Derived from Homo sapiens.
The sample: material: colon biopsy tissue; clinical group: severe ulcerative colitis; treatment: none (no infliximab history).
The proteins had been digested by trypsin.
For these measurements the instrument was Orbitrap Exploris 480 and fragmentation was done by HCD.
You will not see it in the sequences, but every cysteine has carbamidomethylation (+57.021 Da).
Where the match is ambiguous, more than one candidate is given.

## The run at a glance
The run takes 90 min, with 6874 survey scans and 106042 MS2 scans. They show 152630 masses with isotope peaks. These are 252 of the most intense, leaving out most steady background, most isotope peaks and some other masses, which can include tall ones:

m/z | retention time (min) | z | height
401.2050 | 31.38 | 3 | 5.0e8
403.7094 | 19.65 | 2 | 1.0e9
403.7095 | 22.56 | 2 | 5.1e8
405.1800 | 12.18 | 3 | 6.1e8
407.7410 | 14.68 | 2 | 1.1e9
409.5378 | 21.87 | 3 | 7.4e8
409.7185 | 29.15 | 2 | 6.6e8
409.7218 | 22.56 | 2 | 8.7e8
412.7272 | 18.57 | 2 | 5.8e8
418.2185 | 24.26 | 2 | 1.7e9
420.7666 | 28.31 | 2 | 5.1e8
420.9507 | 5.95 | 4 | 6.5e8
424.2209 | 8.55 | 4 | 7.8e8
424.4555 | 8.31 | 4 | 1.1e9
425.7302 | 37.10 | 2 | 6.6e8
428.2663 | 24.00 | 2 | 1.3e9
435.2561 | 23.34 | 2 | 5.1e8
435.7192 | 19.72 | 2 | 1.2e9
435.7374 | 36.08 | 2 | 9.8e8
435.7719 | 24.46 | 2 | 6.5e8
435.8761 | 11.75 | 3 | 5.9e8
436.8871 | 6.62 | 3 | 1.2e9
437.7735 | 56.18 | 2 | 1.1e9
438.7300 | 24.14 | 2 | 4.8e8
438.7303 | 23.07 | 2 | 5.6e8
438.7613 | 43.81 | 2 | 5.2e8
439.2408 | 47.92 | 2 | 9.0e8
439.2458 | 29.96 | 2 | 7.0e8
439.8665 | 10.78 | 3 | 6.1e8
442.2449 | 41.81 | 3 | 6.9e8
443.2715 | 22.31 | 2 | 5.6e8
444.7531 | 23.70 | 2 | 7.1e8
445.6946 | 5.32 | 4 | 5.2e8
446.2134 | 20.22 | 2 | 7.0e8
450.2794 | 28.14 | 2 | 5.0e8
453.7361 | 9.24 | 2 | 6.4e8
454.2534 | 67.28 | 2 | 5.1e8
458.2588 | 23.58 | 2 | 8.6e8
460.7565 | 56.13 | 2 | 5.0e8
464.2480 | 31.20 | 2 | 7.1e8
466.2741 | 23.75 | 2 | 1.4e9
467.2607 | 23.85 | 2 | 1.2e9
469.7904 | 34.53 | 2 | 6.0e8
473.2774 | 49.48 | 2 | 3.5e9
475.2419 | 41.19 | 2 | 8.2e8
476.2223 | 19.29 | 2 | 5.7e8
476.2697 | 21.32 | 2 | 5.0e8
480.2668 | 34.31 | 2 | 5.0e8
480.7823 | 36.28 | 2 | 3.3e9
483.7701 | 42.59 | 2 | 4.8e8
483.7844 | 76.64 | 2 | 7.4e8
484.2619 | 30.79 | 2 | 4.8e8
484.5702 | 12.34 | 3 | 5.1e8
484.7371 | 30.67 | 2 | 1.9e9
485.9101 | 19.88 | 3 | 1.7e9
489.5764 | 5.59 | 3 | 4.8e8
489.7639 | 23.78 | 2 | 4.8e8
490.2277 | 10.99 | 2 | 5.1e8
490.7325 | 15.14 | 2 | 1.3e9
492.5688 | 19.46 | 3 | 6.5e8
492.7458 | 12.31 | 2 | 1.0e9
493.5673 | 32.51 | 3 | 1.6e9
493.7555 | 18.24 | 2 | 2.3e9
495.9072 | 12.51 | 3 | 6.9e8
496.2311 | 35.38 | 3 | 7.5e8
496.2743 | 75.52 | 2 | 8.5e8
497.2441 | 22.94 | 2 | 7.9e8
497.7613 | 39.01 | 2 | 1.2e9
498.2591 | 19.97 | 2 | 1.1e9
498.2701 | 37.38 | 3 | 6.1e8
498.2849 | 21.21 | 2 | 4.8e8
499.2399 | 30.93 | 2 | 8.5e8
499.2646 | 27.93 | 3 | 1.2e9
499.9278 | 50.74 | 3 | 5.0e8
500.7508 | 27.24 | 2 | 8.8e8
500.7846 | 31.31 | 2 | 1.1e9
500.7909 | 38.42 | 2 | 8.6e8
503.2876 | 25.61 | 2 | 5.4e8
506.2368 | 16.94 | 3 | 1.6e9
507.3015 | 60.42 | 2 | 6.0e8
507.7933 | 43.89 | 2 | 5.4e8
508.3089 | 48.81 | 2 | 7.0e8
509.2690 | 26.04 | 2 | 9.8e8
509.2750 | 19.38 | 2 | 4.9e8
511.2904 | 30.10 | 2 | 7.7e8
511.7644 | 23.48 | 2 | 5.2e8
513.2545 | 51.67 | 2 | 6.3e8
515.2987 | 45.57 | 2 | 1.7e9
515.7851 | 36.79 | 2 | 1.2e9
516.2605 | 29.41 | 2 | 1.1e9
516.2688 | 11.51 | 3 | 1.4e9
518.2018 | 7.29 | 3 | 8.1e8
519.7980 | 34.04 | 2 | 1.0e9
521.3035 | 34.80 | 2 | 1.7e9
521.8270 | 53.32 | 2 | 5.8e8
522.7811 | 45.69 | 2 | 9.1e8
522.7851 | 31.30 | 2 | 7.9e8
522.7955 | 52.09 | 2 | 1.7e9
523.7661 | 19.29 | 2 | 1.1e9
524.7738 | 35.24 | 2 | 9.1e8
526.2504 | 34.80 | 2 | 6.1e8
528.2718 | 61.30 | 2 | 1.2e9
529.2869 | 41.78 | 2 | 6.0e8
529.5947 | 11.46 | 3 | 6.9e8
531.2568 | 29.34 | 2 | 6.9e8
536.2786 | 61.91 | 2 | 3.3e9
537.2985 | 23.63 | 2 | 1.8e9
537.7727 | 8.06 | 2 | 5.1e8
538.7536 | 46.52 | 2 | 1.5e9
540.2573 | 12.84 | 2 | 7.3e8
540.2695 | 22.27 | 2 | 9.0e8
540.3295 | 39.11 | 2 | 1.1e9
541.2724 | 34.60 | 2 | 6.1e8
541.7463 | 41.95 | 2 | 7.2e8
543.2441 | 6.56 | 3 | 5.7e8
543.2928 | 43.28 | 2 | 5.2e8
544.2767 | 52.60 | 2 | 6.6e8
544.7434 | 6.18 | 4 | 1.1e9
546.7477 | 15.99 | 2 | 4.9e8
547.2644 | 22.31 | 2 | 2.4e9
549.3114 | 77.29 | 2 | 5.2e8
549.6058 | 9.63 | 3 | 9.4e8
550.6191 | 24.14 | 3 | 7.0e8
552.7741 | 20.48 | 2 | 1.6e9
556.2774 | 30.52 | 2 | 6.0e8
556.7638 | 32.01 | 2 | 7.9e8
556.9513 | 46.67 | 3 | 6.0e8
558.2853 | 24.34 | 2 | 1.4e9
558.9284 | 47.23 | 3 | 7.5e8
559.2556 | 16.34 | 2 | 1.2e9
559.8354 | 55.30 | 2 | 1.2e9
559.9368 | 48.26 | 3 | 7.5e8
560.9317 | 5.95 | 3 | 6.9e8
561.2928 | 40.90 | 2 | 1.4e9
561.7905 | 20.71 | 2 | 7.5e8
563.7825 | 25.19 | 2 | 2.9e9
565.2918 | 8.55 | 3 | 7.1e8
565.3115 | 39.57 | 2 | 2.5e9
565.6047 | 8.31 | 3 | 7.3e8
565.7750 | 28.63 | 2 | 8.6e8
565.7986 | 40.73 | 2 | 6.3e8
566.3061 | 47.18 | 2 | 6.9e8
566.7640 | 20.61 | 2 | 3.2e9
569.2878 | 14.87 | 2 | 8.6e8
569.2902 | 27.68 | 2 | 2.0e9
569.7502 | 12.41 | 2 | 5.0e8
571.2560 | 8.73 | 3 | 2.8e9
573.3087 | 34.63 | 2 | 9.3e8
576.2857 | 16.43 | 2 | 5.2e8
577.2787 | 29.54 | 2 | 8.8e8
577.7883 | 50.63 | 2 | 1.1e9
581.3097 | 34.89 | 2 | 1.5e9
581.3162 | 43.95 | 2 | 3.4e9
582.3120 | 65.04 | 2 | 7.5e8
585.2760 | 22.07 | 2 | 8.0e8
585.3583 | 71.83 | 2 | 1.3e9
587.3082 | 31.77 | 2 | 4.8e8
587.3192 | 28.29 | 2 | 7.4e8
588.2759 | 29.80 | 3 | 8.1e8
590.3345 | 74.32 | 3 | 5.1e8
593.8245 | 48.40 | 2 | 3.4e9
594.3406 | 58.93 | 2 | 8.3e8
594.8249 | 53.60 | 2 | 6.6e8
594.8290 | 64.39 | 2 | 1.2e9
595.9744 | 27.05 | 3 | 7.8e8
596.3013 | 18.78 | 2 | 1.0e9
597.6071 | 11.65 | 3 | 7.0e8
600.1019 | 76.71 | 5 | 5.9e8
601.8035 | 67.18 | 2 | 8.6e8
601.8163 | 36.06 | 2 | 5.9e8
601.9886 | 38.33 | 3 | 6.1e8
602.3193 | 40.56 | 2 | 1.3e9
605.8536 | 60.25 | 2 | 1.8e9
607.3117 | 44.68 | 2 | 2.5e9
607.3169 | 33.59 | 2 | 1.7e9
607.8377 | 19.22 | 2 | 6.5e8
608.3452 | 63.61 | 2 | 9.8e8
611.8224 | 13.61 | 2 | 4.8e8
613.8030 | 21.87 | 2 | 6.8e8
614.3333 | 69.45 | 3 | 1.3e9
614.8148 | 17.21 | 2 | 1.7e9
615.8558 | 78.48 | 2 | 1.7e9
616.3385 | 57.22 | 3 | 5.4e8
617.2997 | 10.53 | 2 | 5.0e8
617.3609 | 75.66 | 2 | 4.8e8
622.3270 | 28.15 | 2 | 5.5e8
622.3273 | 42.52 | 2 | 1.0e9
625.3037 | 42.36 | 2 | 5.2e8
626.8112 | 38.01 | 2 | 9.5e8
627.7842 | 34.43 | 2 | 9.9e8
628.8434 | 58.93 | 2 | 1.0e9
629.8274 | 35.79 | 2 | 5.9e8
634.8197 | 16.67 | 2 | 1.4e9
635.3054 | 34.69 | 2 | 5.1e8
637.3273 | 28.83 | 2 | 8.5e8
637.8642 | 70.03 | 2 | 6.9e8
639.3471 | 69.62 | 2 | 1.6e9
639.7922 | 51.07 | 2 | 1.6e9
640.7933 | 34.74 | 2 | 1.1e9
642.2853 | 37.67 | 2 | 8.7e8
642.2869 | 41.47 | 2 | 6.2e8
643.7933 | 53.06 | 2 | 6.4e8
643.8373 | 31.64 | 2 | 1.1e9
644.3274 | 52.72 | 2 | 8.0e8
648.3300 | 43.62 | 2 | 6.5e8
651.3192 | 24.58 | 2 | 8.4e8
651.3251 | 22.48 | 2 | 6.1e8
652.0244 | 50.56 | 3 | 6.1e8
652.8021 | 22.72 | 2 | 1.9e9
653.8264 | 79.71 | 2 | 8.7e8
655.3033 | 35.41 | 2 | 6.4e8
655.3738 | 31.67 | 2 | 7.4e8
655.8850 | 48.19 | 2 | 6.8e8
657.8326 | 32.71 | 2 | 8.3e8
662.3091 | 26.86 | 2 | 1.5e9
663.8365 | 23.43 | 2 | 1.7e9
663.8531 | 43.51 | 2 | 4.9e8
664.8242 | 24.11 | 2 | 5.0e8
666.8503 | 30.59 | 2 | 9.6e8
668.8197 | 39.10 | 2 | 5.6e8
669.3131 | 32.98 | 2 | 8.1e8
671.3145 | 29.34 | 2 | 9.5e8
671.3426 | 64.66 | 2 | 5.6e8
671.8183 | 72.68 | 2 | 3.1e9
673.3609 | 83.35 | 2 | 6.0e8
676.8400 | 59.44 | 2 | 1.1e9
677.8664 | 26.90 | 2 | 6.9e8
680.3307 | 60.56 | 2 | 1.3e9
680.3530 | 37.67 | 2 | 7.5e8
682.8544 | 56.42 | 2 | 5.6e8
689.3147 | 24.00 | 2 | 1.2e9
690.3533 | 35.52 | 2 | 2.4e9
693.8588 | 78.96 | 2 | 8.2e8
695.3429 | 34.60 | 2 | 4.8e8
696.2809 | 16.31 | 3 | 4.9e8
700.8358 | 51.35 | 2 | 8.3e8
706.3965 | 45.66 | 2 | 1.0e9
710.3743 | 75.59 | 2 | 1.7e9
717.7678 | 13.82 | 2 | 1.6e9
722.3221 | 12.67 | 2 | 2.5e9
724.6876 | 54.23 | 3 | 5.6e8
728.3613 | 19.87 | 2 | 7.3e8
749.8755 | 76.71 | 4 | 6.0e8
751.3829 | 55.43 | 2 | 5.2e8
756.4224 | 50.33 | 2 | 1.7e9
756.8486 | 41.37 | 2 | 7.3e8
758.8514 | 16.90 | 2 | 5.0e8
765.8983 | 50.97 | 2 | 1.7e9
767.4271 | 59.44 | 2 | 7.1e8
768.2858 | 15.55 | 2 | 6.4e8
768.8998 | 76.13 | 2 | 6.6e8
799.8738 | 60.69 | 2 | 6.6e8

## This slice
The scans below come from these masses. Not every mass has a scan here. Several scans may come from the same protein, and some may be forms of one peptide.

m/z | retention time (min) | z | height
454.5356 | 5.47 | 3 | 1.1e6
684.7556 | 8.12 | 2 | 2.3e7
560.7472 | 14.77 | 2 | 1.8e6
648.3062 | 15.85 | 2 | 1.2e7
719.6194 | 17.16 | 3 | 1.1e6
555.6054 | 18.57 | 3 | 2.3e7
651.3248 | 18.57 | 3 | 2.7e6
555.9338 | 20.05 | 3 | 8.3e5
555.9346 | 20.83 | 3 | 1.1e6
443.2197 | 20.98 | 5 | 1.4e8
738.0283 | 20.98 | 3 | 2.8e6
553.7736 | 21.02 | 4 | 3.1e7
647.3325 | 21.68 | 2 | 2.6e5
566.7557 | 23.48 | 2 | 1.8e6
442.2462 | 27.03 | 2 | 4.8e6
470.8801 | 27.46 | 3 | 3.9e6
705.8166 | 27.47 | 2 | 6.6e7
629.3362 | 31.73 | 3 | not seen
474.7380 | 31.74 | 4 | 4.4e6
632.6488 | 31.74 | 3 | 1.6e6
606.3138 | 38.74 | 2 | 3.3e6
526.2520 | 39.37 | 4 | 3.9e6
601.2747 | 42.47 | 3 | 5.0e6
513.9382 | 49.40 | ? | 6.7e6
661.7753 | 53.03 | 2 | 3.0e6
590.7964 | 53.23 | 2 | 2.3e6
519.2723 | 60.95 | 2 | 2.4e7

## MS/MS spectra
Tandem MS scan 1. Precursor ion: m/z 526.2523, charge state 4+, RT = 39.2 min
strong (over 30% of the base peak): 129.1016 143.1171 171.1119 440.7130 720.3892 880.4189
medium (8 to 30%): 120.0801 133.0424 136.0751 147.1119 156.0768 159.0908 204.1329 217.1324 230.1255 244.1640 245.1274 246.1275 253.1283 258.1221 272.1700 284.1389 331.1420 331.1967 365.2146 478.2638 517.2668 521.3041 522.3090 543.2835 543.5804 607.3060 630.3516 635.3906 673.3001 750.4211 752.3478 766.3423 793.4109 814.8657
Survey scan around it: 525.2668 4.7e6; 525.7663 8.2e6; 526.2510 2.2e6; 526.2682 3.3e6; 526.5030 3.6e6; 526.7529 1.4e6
Candidate sequences:
  TKPFPWGDGNHTLFHNPH (70%)
Fragment assignments:
y12^2	673.3001
y14^2	814.8657
y14^3	543.5804
Imm-F	120.0801
y13^2	766.3423
y2	253.1283
Imm-W	159.0908
y1	156.0768

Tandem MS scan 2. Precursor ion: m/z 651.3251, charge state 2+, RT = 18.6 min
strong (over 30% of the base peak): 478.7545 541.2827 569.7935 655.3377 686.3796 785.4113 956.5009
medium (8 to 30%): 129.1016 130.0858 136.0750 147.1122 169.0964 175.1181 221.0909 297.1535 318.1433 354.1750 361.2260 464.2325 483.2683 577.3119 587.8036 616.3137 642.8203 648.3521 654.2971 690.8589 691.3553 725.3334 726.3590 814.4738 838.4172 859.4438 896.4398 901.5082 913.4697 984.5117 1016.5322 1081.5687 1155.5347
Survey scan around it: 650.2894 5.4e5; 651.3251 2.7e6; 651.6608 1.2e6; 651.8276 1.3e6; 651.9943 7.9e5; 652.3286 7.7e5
Candidate sequences:
  YGPAQHAISTEK (99%)
Fragment assignments:
y10^2	541.2827
y11^2	569.7935
y7	785.4113
y4	464.2325
y6	648.3521
y1-H2O	129.1016
y1	147.1122
internal GPAQ	354.1750
y8	913.4697
Imm-Y	136.0750
b8	838.4172
y5	577.3119
internal PA	169.0964
y9	984.5117
internal PAQ	297.1535
b7	725.3334
y1-NH3	130.0858
y8-NH3	896.4398
b2	221.0909
b11	1155.5347
b6	654.2971
b3	318.1433

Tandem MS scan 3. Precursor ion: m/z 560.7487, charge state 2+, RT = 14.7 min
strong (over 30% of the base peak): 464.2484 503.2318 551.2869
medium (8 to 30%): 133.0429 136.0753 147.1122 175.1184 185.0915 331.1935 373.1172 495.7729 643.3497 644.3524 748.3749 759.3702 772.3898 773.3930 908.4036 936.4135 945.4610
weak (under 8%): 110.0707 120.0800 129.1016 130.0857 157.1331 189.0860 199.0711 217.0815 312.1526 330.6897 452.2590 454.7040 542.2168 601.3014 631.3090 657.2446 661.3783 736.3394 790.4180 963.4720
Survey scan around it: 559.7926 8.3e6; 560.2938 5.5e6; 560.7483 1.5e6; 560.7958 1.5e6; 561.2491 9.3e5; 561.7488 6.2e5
Candidate sequences:
  DPCFHPGYK (90%)
Fragment assignments:
y8^2	503.2318
y4	464.2484
y7	908.4036
y6	748.3749
a2	185.0915
Imm-C(cam)	133.0429
y1	147.1122
b3	373.1172
Imm-Y	136.0753
y5	601.3014
y1-H2O	129.1016
Imm-H	110.0707
Imm-F	120.0800
y7^2	454.7040
b5	657.2446
internal PCFH	542.2168
y1-NH3	130.0857

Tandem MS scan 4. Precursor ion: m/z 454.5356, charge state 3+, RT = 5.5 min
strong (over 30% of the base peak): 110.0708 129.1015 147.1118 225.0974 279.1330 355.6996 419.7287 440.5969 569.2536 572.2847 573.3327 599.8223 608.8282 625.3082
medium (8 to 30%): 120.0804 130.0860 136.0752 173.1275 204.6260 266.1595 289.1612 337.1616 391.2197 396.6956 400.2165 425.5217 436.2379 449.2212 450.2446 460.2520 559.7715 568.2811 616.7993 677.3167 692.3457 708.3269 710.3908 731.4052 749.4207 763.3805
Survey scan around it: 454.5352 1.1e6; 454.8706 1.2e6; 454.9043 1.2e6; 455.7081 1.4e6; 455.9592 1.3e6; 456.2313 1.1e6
Candidate sequences:
  SHHGEHERPEF (25%)
Fragment assignments:
Imm-H	110.0708
y9^2	569.2536
b2	225.0974
y5	677.3167
Imm-F	120.0804

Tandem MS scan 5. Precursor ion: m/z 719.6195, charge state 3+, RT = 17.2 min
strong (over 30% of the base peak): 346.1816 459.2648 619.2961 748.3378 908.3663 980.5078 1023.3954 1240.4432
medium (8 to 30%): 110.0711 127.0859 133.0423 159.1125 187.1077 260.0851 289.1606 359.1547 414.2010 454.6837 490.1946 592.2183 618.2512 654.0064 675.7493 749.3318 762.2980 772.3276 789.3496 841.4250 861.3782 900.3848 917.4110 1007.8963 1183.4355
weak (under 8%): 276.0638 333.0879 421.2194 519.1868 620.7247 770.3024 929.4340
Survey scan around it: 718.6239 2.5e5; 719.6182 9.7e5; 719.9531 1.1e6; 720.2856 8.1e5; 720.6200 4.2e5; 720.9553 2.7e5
Candidate sequences:
  VSGDMQK[+43.0058]QGCDCECLGGGR (90%)
Fragment assignments:
y4	346.1816
y6	619.2961
y5	459.2648
y9	1023.3954
y7	748.3378
y11	1240.4432
y8	908.3663
b6	618.2512
Imm-C(cam)	133.0423
b7-NH3	772.3276
y3	289.1606
a2	159.1125
y12-H2O^2	675.7493
b8-NH3	900.3848
y10^2	592.2183
b2	187.1077
b7	789.3496
b5	490.1946
b4	359.1547
b8	917.4110
y8^2	454.6837
internal SGD	260.0851
y11^2	620.7247
y13^2	770.3024
internal CD	276.0638

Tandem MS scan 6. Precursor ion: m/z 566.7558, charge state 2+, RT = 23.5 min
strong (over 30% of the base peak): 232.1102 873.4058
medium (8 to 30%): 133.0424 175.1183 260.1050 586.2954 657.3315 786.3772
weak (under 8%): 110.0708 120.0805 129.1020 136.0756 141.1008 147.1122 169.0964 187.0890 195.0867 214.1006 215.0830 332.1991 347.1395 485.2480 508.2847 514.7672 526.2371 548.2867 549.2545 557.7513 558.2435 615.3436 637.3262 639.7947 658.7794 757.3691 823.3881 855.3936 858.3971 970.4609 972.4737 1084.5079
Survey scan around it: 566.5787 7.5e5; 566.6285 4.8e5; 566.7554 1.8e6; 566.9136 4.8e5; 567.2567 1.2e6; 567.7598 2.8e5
Candidate sequences:
  CVSEATFYR (99%)
Fragment assignments:
y7	873.4058
a2	232.1102
y5	657.3315
b2	260.1050
y6	786.3772
y4	586.2954
y1	175.1183
a1	133.0424
y8	972.4737
y7-H2O	855.3936
b3	347.1395
Imm-F	120.0805
parent-NH3^2	558.2435
parent-H2O^2	557.7513
Imm-Y	136.0756
y3	485.2480

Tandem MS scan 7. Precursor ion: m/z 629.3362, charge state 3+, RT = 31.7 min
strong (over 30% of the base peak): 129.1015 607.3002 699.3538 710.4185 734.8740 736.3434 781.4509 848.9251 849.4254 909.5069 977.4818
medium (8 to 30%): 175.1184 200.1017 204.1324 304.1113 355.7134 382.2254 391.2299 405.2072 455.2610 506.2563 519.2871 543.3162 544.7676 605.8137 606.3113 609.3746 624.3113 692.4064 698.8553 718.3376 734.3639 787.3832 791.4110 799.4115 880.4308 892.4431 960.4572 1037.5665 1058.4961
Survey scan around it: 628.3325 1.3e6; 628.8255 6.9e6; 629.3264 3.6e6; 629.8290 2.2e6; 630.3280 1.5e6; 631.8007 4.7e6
Candidate sequences:
  IREPLTAQQLETTTER (99%)
Fragment assignments:
y6	736.3434
y7	849.4254
y5	607.3002
b7	781.4509
b6	710.4185
b8	909.5069
y8	977.4818
b5	609.3746
b9	1037.5665
b9^2	519.2871
y4	506.2563
b7-H2O^2	382.2254
y8-NH3	960.4572
internal AQ	200.1017
y6-H2O	718.3376
b7^2	391.2299
b8^2	455.2610
y1	175.1184
b6-H2O	692.4064
y3	405.2072
b6^2	355.7134
y9-NH3^2	544.7676

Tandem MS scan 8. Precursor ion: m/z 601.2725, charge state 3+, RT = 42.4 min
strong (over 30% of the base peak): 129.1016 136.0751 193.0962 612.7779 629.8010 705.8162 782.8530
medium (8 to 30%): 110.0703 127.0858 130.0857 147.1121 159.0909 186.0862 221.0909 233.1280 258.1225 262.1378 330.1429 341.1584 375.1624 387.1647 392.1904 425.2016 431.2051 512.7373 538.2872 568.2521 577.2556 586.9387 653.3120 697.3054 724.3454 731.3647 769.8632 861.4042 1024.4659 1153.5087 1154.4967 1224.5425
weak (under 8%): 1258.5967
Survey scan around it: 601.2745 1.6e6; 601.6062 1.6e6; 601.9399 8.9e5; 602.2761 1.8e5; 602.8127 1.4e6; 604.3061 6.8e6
Candidate sequences:
  GYK[+43.0058]WAEYHADIYDK (90%)
Fragment assignments:
a2	193.0962
y11^2	705.8162
y10^2	612.7779
Imm-Y	136.0751
y1-H2O	129.1016
y12-NH3^2	782.8530
y6	724.3454
y7	861.4042
b2	221.0909
y1	147.1121
y11-NH3^2	697.3054
Imm-W	159.0909
y8	1024.4659
y10	1224.5425
y8^2	512.7373
y2	262.1378
y9^2	577.2556
y9	1153.5087
y4	538.2872
b3	392.1904
Imm-H	110.0703
y1-NH3	130.0857
y7^2	431.2051
y3	425.2016
b3-NH3	375.1624
y5	653.3120
y9-H2O^2	568.2521
internal WA	258.1225
internal WAE	387.1647

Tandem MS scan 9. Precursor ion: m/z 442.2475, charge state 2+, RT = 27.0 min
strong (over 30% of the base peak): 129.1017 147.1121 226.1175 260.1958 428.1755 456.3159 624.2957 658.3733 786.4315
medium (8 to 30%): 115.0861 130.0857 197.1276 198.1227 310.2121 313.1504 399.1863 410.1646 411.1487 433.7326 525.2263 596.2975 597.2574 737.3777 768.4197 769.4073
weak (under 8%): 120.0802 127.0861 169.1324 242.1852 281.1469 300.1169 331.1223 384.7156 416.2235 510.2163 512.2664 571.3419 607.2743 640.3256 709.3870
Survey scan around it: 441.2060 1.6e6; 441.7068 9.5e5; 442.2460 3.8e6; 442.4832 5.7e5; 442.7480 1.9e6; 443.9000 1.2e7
Candidate sequences:
  YTYPVLK (85%)
Fragment assignments:
y4	456.3159
b3	428.1755
y1	147.1121
y2	260.1958
b5	624.2957
y1-H2O	129.1017
y1-NH3	130.0857
parent-NH3^2	433.7326
b4	525.2263
internal PV	197.1276
b3-H2O	410.1646
a5	596.2975
b6	737.3777
y2-H2O	242.1852
internal PV-CO	169.1324
a6	709.3870

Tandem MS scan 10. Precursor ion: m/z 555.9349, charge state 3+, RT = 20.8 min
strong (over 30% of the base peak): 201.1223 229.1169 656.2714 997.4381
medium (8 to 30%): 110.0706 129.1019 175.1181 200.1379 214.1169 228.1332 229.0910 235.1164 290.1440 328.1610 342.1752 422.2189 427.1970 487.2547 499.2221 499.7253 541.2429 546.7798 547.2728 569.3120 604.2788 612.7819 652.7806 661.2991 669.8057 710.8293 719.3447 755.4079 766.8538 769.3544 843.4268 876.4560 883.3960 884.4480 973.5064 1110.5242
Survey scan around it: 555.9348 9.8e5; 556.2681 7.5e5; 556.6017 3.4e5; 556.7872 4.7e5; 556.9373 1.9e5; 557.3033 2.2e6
Candidate sequences:
  VEVNNLNNLN[+0.9840]NHDR (95%)
Fragment assignments:
b2	229.1169
a2	201.1223
y5	656.2714
y8	997.4381
y4	541.2429
y7	883.3960
Imm-H	110.0706
y11^2	669.8057
internal NN	229.0910
y11-NH3^2	661.2991
y12^2	719.3447
y6	769.3544
y1	175.1181
y12-NH3^2	710.8293
y10^2	612.7819
internal VN	214.1169
y9	1110.5242
internal VNN	328.1610
y8^2 iso1	499.7253
y8^2	499.2221
internal NL	228.1332
internal NNL	342.1752
y2	290.1440
internal NL-CO	200.1379

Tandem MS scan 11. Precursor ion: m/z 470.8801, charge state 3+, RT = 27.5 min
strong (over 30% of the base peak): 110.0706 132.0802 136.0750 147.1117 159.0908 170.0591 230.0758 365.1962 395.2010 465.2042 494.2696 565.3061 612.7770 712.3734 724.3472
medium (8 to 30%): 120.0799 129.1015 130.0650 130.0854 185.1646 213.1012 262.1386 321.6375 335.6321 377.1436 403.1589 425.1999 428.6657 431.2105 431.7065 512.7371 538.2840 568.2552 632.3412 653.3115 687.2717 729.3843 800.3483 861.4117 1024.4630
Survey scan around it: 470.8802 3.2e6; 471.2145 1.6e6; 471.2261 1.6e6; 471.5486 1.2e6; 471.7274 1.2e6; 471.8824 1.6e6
Relative to scan 8, the neutral mass is about 391.18 Da lighter. Recurring here: that scan's y4, y5, y6, y7, y7^2, y8, y8^2 and y10^2.
Candidate sequences:
  WAEYHADIYDK (99%)
Fragment assignments:
Imm-W	159.0908
Imm-Y	136.0750
y10^2	612.7770
parent-NH3^3	465.2042
y6	724.3472
Imm-H	110.0706
y1	147.1117
y1-H2O	129.1015
y7^2	431.2105
y1-NH3	130.0854
y2	262.1386
y8^2	512.7371
y9-H2O^2	568.2552
y5	653.3115
y3	425.1999
y7	861.4117
y4	538.2840
y8	1024.4630
y3^2	213.1012

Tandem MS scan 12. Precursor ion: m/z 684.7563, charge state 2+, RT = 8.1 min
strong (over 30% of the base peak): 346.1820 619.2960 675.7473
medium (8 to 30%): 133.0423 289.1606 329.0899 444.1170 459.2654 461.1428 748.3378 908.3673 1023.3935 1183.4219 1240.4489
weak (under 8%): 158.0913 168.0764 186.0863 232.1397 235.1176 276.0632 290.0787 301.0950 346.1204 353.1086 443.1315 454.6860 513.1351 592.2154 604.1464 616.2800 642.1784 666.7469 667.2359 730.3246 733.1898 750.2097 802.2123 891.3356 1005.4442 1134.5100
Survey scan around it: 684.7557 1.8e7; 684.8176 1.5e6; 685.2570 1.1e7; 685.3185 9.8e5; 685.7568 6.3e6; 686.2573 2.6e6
Relative to scan 5, the neutral mass is about 788.34 Da lighter. Shared peaks include scan 5's y5, y6, y7, y8, y8^2, y9, y10^2 and y11.
Candidate sequences:
  QGCDCECLGGGR (99%)
Fragment assignments:
parent-H2O^2	675.7473
y4	346.1820
y6	619.2960
y8	908.3673
y7	748.3378
y9	1023.3935
y5	459.2654
b3-NH3	329.0899
b4-NH3	444.1170
y10	1183.4219
b4	461.1428
y3	289.1606
y11	1240.4489
Imm-C(cam)	133.0423
b5-NH3	604.1464
b4-H2O	443.1315
b2	186.0863
y2	232.1397
y7-H2O	730.3246
b6-NH3	733.1898
y10^2	592.2154
internal CD	276.0632
b2-H2O	168.0764
b6	750.2097
b3	346.1204
y8^2	454.6860
a2	158.0913
internal CE	290.0787
y8-NH3	891.3356

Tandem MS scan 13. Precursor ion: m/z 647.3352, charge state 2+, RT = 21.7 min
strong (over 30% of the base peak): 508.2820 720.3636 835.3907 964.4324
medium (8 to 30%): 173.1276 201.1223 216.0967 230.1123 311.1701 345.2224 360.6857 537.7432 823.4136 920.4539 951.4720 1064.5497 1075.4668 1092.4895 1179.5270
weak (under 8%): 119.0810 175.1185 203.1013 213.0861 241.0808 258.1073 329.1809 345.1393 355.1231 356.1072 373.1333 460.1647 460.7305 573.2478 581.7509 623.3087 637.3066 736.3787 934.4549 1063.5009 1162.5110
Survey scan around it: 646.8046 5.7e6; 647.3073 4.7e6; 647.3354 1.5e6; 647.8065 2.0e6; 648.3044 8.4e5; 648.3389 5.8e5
Candidate sequences:
  TQIQSVEPYTK (99%)
Fragment assignments:
y4	508.2820
b2	230.1123
y9	1064.5497
y7	823.4136
y8	951.4720
y5	637.3066
y8-NH3	934.4549
b2-NH3	213.0861
y6	736.3787
Apparently also in the isolation window: LSQEDPDYGIR [z=2] - y1 175.1185, b2 201.1223, b3 329.1809, y3 345.2224, b5 573.2478, y5 623.3087, y6 720.3636, y7 835.3907, y8 964.4324, y9 1092.4895, y10 1179.5270

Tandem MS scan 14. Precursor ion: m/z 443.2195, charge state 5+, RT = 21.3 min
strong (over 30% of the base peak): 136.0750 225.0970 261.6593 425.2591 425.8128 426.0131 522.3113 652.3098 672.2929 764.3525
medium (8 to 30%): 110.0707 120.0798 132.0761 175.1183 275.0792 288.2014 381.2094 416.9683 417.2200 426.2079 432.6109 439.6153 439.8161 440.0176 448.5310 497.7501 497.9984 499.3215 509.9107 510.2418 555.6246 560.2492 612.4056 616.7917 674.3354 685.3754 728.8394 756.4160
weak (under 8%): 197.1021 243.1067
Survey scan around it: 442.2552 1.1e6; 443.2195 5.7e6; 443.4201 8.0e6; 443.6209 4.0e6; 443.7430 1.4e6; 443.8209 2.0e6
Candidate sequences:
  SHHGEHERPEFIAYPHLR (99%)
Fragment assignments:
Imm-Y	136.0750
y4	522.3113
b11^2	672.2929
y3	425.2591
y4^2	261.6593
b13^2	764.3525
y17^5	425.8128
y17^5 iso1	426.0131
b2	225.0970
Imm-H	110.0707
y2	288.2014
parent-NH3^5	439.8161
b12^2	728.8394
y1	175.1183
parent-H2O^5	439.6153
y6	756.4160
Imm-F	120.0798
b11^3	448.5310
y5	685.3754
b13^3 iso1	510.2418
y13^3	555.6246
b13^3	509.9107
parent-NH3^5 iso1	440.0176
a2	197.1021

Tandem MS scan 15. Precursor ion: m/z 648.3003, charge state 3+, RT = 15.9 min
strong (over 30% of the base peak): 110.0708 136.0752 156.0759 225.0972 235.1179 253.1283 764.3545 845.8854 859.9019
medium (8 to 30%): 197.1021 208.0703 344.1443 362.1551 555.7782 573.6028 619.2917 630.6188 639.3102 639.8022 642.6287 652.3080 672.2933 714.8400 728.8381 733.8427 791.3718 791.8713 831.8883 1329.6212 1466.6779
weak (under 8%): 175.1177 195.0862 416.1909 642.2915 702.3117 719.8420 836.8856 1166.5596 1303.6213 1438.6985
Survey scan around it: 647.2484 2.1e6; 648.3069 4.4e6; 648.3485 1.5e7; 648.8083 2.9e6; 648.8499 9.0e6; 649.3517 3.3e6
Relative to scan 14, the neutral mass is about 269.18 Da lighter. Shared peaks include scan 14's b2, b11^2, b12^2 and b13^2. Shifted by that mass: that scan's y3 to 156.0759 (y1 here), y4 to 253.1283 (y2 here), y5 to 416.1909 (y3 here).
Candidate sequences:
  SHHGEHERPEFIAYPH (90%)
Fragment assignments:
y2	253.1283
b2	225.0972
b13^2	764.3545
y1	156.0759
y2-H2O	235.1179
y14^2	859.9019
b14^2	845.8854
Imm-H	110.0708
Imm-Y	136.0752
y13^2 iso1	791.8713
y14^3	573.6028
y13^2	791.3718
b3-H2O	344.1443
b12^2	728.8381
b11^2	672.2933
b3	362.1551
parent-NH3^3	642.6287
a2	197.1021
y15^3	619.2917
parent-H2O^3	642.2915
internal HG	195.0862
b14-H2O^2	836.8856
y3	416.1909

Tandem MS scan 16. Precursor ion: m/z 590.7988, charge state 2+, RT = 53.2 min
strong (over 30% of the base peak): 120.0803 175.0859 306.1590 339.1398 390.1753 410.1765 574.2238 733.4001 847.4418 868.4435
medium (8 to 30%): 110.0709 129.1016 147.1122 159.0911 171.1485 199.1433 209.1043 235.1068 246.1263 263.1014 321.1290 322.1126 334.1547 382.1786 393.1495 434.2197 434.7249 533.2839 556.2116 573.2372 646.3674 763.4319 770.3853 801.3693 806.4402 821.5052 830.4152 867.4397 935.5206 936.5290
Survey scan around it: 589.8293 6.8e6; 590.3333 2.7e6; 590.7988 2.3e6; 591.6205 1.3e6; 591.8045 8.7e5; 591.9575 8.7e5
Candidate sequences:
  FWNSIVMQR (99%)
Fragment assignments:
y7	847.4418
Imm-F	120.0803
a2	306.1590
y6	733.4001
y4	533.2839
y3	434.2197
b2	334.1547
y5	646.3674
y7-NH3	830.4152
Imm-W	159.0911

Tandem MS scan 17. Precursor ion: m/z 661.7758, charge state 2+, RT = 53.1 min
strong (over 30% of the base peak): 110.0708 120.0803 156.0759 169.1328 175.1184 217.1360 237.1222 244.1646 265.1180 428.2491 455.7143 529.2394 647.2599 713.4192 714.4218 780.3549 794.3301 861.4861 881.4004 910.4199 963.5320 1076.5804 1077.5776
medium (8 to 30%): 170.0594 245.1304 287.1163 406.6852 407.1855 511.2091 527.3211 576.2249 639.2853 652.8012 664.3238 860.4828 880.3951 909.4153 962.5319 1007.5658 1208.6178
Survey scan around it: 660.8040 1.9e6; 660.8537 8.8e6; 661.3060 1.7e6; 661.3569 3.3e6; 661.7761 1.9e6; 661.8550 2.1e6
Candidate sequences:
  EDANVFASAMMH (90%)
Fragment assignments:
y7	794.3301
y1	156.0759
y6	647.2599
Imm-H	110.0708
Imm-F	120.0803
y2	287.1163
y5	576.2249
b5-H2O	511.2091

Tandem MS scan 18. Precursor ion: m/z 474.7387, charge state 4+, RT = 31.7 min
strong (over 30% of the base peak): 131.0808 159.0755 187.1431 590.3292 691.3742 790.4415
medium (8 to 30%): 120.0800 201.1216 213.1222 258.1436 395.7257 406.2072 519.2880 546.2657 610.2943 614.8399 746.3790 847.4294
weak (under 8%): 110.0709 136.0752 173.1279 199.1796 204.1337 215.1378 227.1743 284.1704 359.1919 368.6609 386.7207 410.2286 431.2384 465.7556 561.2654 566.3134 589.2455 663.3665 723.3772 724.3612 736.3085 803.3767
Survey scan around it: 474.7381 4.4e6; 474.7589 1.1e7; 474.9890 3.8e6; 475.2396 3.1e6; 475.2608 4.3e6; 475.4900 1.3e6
Candidate sequences:
  TLNAHEHFVTSLDFHK (90%)
Fragment assignments:
a2	187.1431
Imm-F	120.0800
y7	847.4294
y4	546.2657
b11-H2O^2	610.2943
y6	746.3790
Imm-H	110.0709
y3	431.2384
b2	215.1378
b7	803.3767
y2	284.1704

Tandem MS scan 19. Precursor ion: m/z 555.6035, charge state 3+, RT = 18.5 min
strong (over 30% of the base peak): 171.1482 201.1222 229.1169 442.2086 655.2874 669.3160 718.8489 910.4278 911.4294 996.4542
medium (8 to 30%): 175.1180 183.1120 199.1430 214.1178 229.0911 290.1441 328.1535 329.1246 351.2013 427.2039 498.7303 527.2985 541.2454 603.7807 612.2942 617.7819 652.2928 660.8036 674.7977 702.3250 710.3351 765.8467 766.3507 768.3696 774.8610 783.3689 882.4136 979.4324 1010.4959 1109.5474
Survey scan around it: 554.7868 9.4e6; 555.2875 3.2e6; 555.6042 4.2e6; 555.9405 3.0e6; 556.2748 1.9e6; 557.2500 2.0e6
Compared with scan 10, the neutral mass is about 0.99 Da lighter. The peaks in common include scan 10's b2, y1, y2 and y4. Moved by the same mass, divided by the ion's charge: scan 10's y5 to 655.2874, y6 to 768.3696, y7 to 882.4136, y8 to 996.4542, y8^2 to 498.7303.
Candidate sequences:
  VEVNNLNNLNNHDR (99%)
Fragment assignments:
a2	201.1222
b2	229.1169
y8	996.4542
y5	655.2874
y11^2	669.3160
y12^2	718.8489
y11-NH3^2	660.8036
y7	882.4136
y12-NH3^2	710.3351
y10^2	612.2942
y6	768.3696
internal NN	229.0911
internal VN	214.1178
y8^2	498.7303
y1	175.1180
y4	541.2454
y13-NH3^2	774.8610
y13^2	783.3689
y3	427.2039
y9	1109.5474
y2	290.1441
y8-NH3	979.4324
y10-NH3^2	603.7807

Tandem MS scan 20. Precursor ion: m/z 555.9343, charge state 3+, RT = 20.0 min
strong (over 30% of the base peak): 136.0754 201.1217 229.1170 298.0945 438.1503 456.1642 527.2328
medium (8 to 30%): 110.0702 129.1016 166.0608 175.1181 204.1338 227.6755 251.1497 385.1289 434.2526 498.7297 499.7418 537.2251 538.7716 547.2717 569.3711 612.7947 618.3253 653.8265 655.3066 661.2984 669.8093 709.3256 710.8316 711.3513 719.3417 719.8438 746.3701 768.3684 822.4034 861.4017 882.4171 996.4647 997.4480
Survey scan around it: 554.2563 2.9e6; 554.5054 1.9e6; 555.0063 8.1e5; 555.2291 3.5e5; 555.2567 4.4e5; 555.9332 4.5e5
Same precursor as scan 10. A modification may sit on another residue here, which would move the fragments between the two sites. Recurring here: that scan's b2, y1, y10^2, y11^2 and y12^2.
Candidate sequences:
  VEVNN[+0.9840]LNNLNNHDR (80%)
  VEVN[+0.9840]NLNNLNNHDR (15%)
  VEVNNLN[+0.9840]NLNNHDR (5%)
Fragment assignments, assuming the first:
a2	201.1217
b2	229.1170
Imm-H	110.0702
y11^2	669.8093
y12^2 iso1	719.8438
y12^2	719.3417
y12-NH3^2	710.8316
y11-NH3^2	661.2984
y1	175.1181
y7	882.4171
y8^2	498.7297
y8	996.4647
y6	768.3684
y10^2	612.7947

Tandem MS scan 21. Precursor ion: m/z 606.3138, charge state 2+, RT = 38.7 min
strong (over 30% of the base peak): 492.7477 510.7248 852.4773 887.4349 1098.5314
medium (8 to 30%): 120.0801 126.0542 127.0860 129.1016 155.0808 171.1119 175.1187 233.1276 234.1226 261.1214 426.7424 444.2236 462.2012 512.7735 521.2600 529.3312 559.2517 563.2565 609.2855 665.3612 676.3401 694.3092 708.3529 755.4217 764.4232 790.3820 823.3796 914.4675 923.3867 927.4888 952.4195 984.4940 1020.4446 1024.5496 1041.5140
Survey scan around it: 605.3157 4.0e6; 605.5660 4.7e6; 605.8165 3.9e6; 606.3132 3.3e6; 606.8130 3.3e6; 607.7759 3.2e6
Candidate sequences:
  IGGPPNICLDR (99%)
Fragment assignments:
y8^2	492.7477
y7	887.4349
y10	1098.5314
y4	563.2565
internal GP-CO	127.0860
y9^2	521.2600
internal GP	155.0808
y6	790.3820
y5	676.3401
y1	175.1187
y7^2	444.2236
y9	1041.5140
y8	984.4940
b2	171.1119

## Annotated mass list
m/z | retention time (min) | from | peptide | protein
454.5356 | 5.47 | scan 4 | SHHGEHERPEF (only a guess) | COX6A1, if the peptide is right
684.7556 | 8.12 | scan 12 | QGCDCECLGGGR | PHPT1
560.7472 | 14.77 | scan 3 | DPCFHPGYK | ENTPD1
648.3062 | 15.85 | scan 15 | SHHGEHERPEFIAYPH | COX6A1
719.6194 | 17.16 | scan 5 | VSGDMQK[+43.0058]QGCDCECLGGGR | PHPT1
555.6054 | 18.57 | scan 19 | VEVNNLNNLNNHDR | EIF4EBP2
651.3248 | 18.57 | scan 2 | YGPAQHAISTEK | PHPT1
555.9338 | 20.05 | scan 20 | VEVNN[+0.9840]LNNLNNHDR (site uncertain) | EIF4EBP2
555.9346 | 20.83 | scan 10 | VEVNNLNNLN[+0.9840]NHDR | EIF4EBP2
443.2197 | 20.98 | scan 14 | SHHGEHERPEFIAYPHLR | COX6A1
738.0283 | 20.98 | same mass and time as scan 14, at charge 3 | SHHGEHERPEFIAYPHLR | COX6A1
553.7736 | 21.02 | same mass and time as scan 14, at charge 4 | SHHGEHERPEFIAYPHLR | COX6A1
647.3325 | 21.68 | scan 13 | TQIQSVEPYTK | STAT3
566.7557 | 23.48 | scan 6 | CVSEATFYR | KIAA0513
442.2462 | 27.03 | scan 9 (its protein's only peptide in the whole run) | YTYPVLK | KCNIP1 (rests on one peptide)
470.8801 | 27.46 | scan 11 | WAEYHADIYDK | PHPT1
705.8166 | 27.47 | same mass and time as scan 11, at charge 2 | WAEYHADIYDK | PHPT1
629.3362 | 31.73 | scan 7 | IREPLTAQQLETTTER | CC2D1A
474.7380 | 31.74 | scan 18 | TLNAHEHFVTSLDFHK | PAFAH1B1
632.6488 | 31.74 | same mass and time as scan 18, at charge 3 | TLNAHEHFVTSLDFHK | PAFAH1B1
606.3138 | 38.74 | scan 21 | IGGPPNICLDR | STAT3
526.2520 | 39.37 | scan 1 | TKPFPWGDGNHTLFHNPH (uncertain) | COX6A1, if the peptide is right
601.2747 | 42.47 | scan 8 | GYK[+43.0058]WAEYHADIYDK | PHPT1
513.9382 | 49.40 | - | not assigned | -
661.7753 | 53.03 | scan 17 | EDANVFASAMMH | ENAH
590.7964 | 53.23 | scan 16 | FWNSIVMQR | CHCHD7
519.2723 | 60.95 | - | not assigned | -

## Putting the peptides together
- Scans 2, 5, 8, 11 and 12: 5 peptides of 14 kDa phosphohistidine phosphatase (PHPT1, Q9NRX4). These scans cover residues 46-78 and 97-108 of its 125 residues.
- Scans 13 and 21: 2 peptides of Signal transducer and activator of transcription 3 (STAT3, P40763). These scans cover residues 252-262 and 632-642 of its 770 residues.
- Scans 14 and 15: 2 peptides of Cytochrome c oxidase subunit 6A1, mitochondrial (COX6A1, P12074). These scans cover residues 61-78 of its 109 residues. Scans 1 and 4 may belong here too.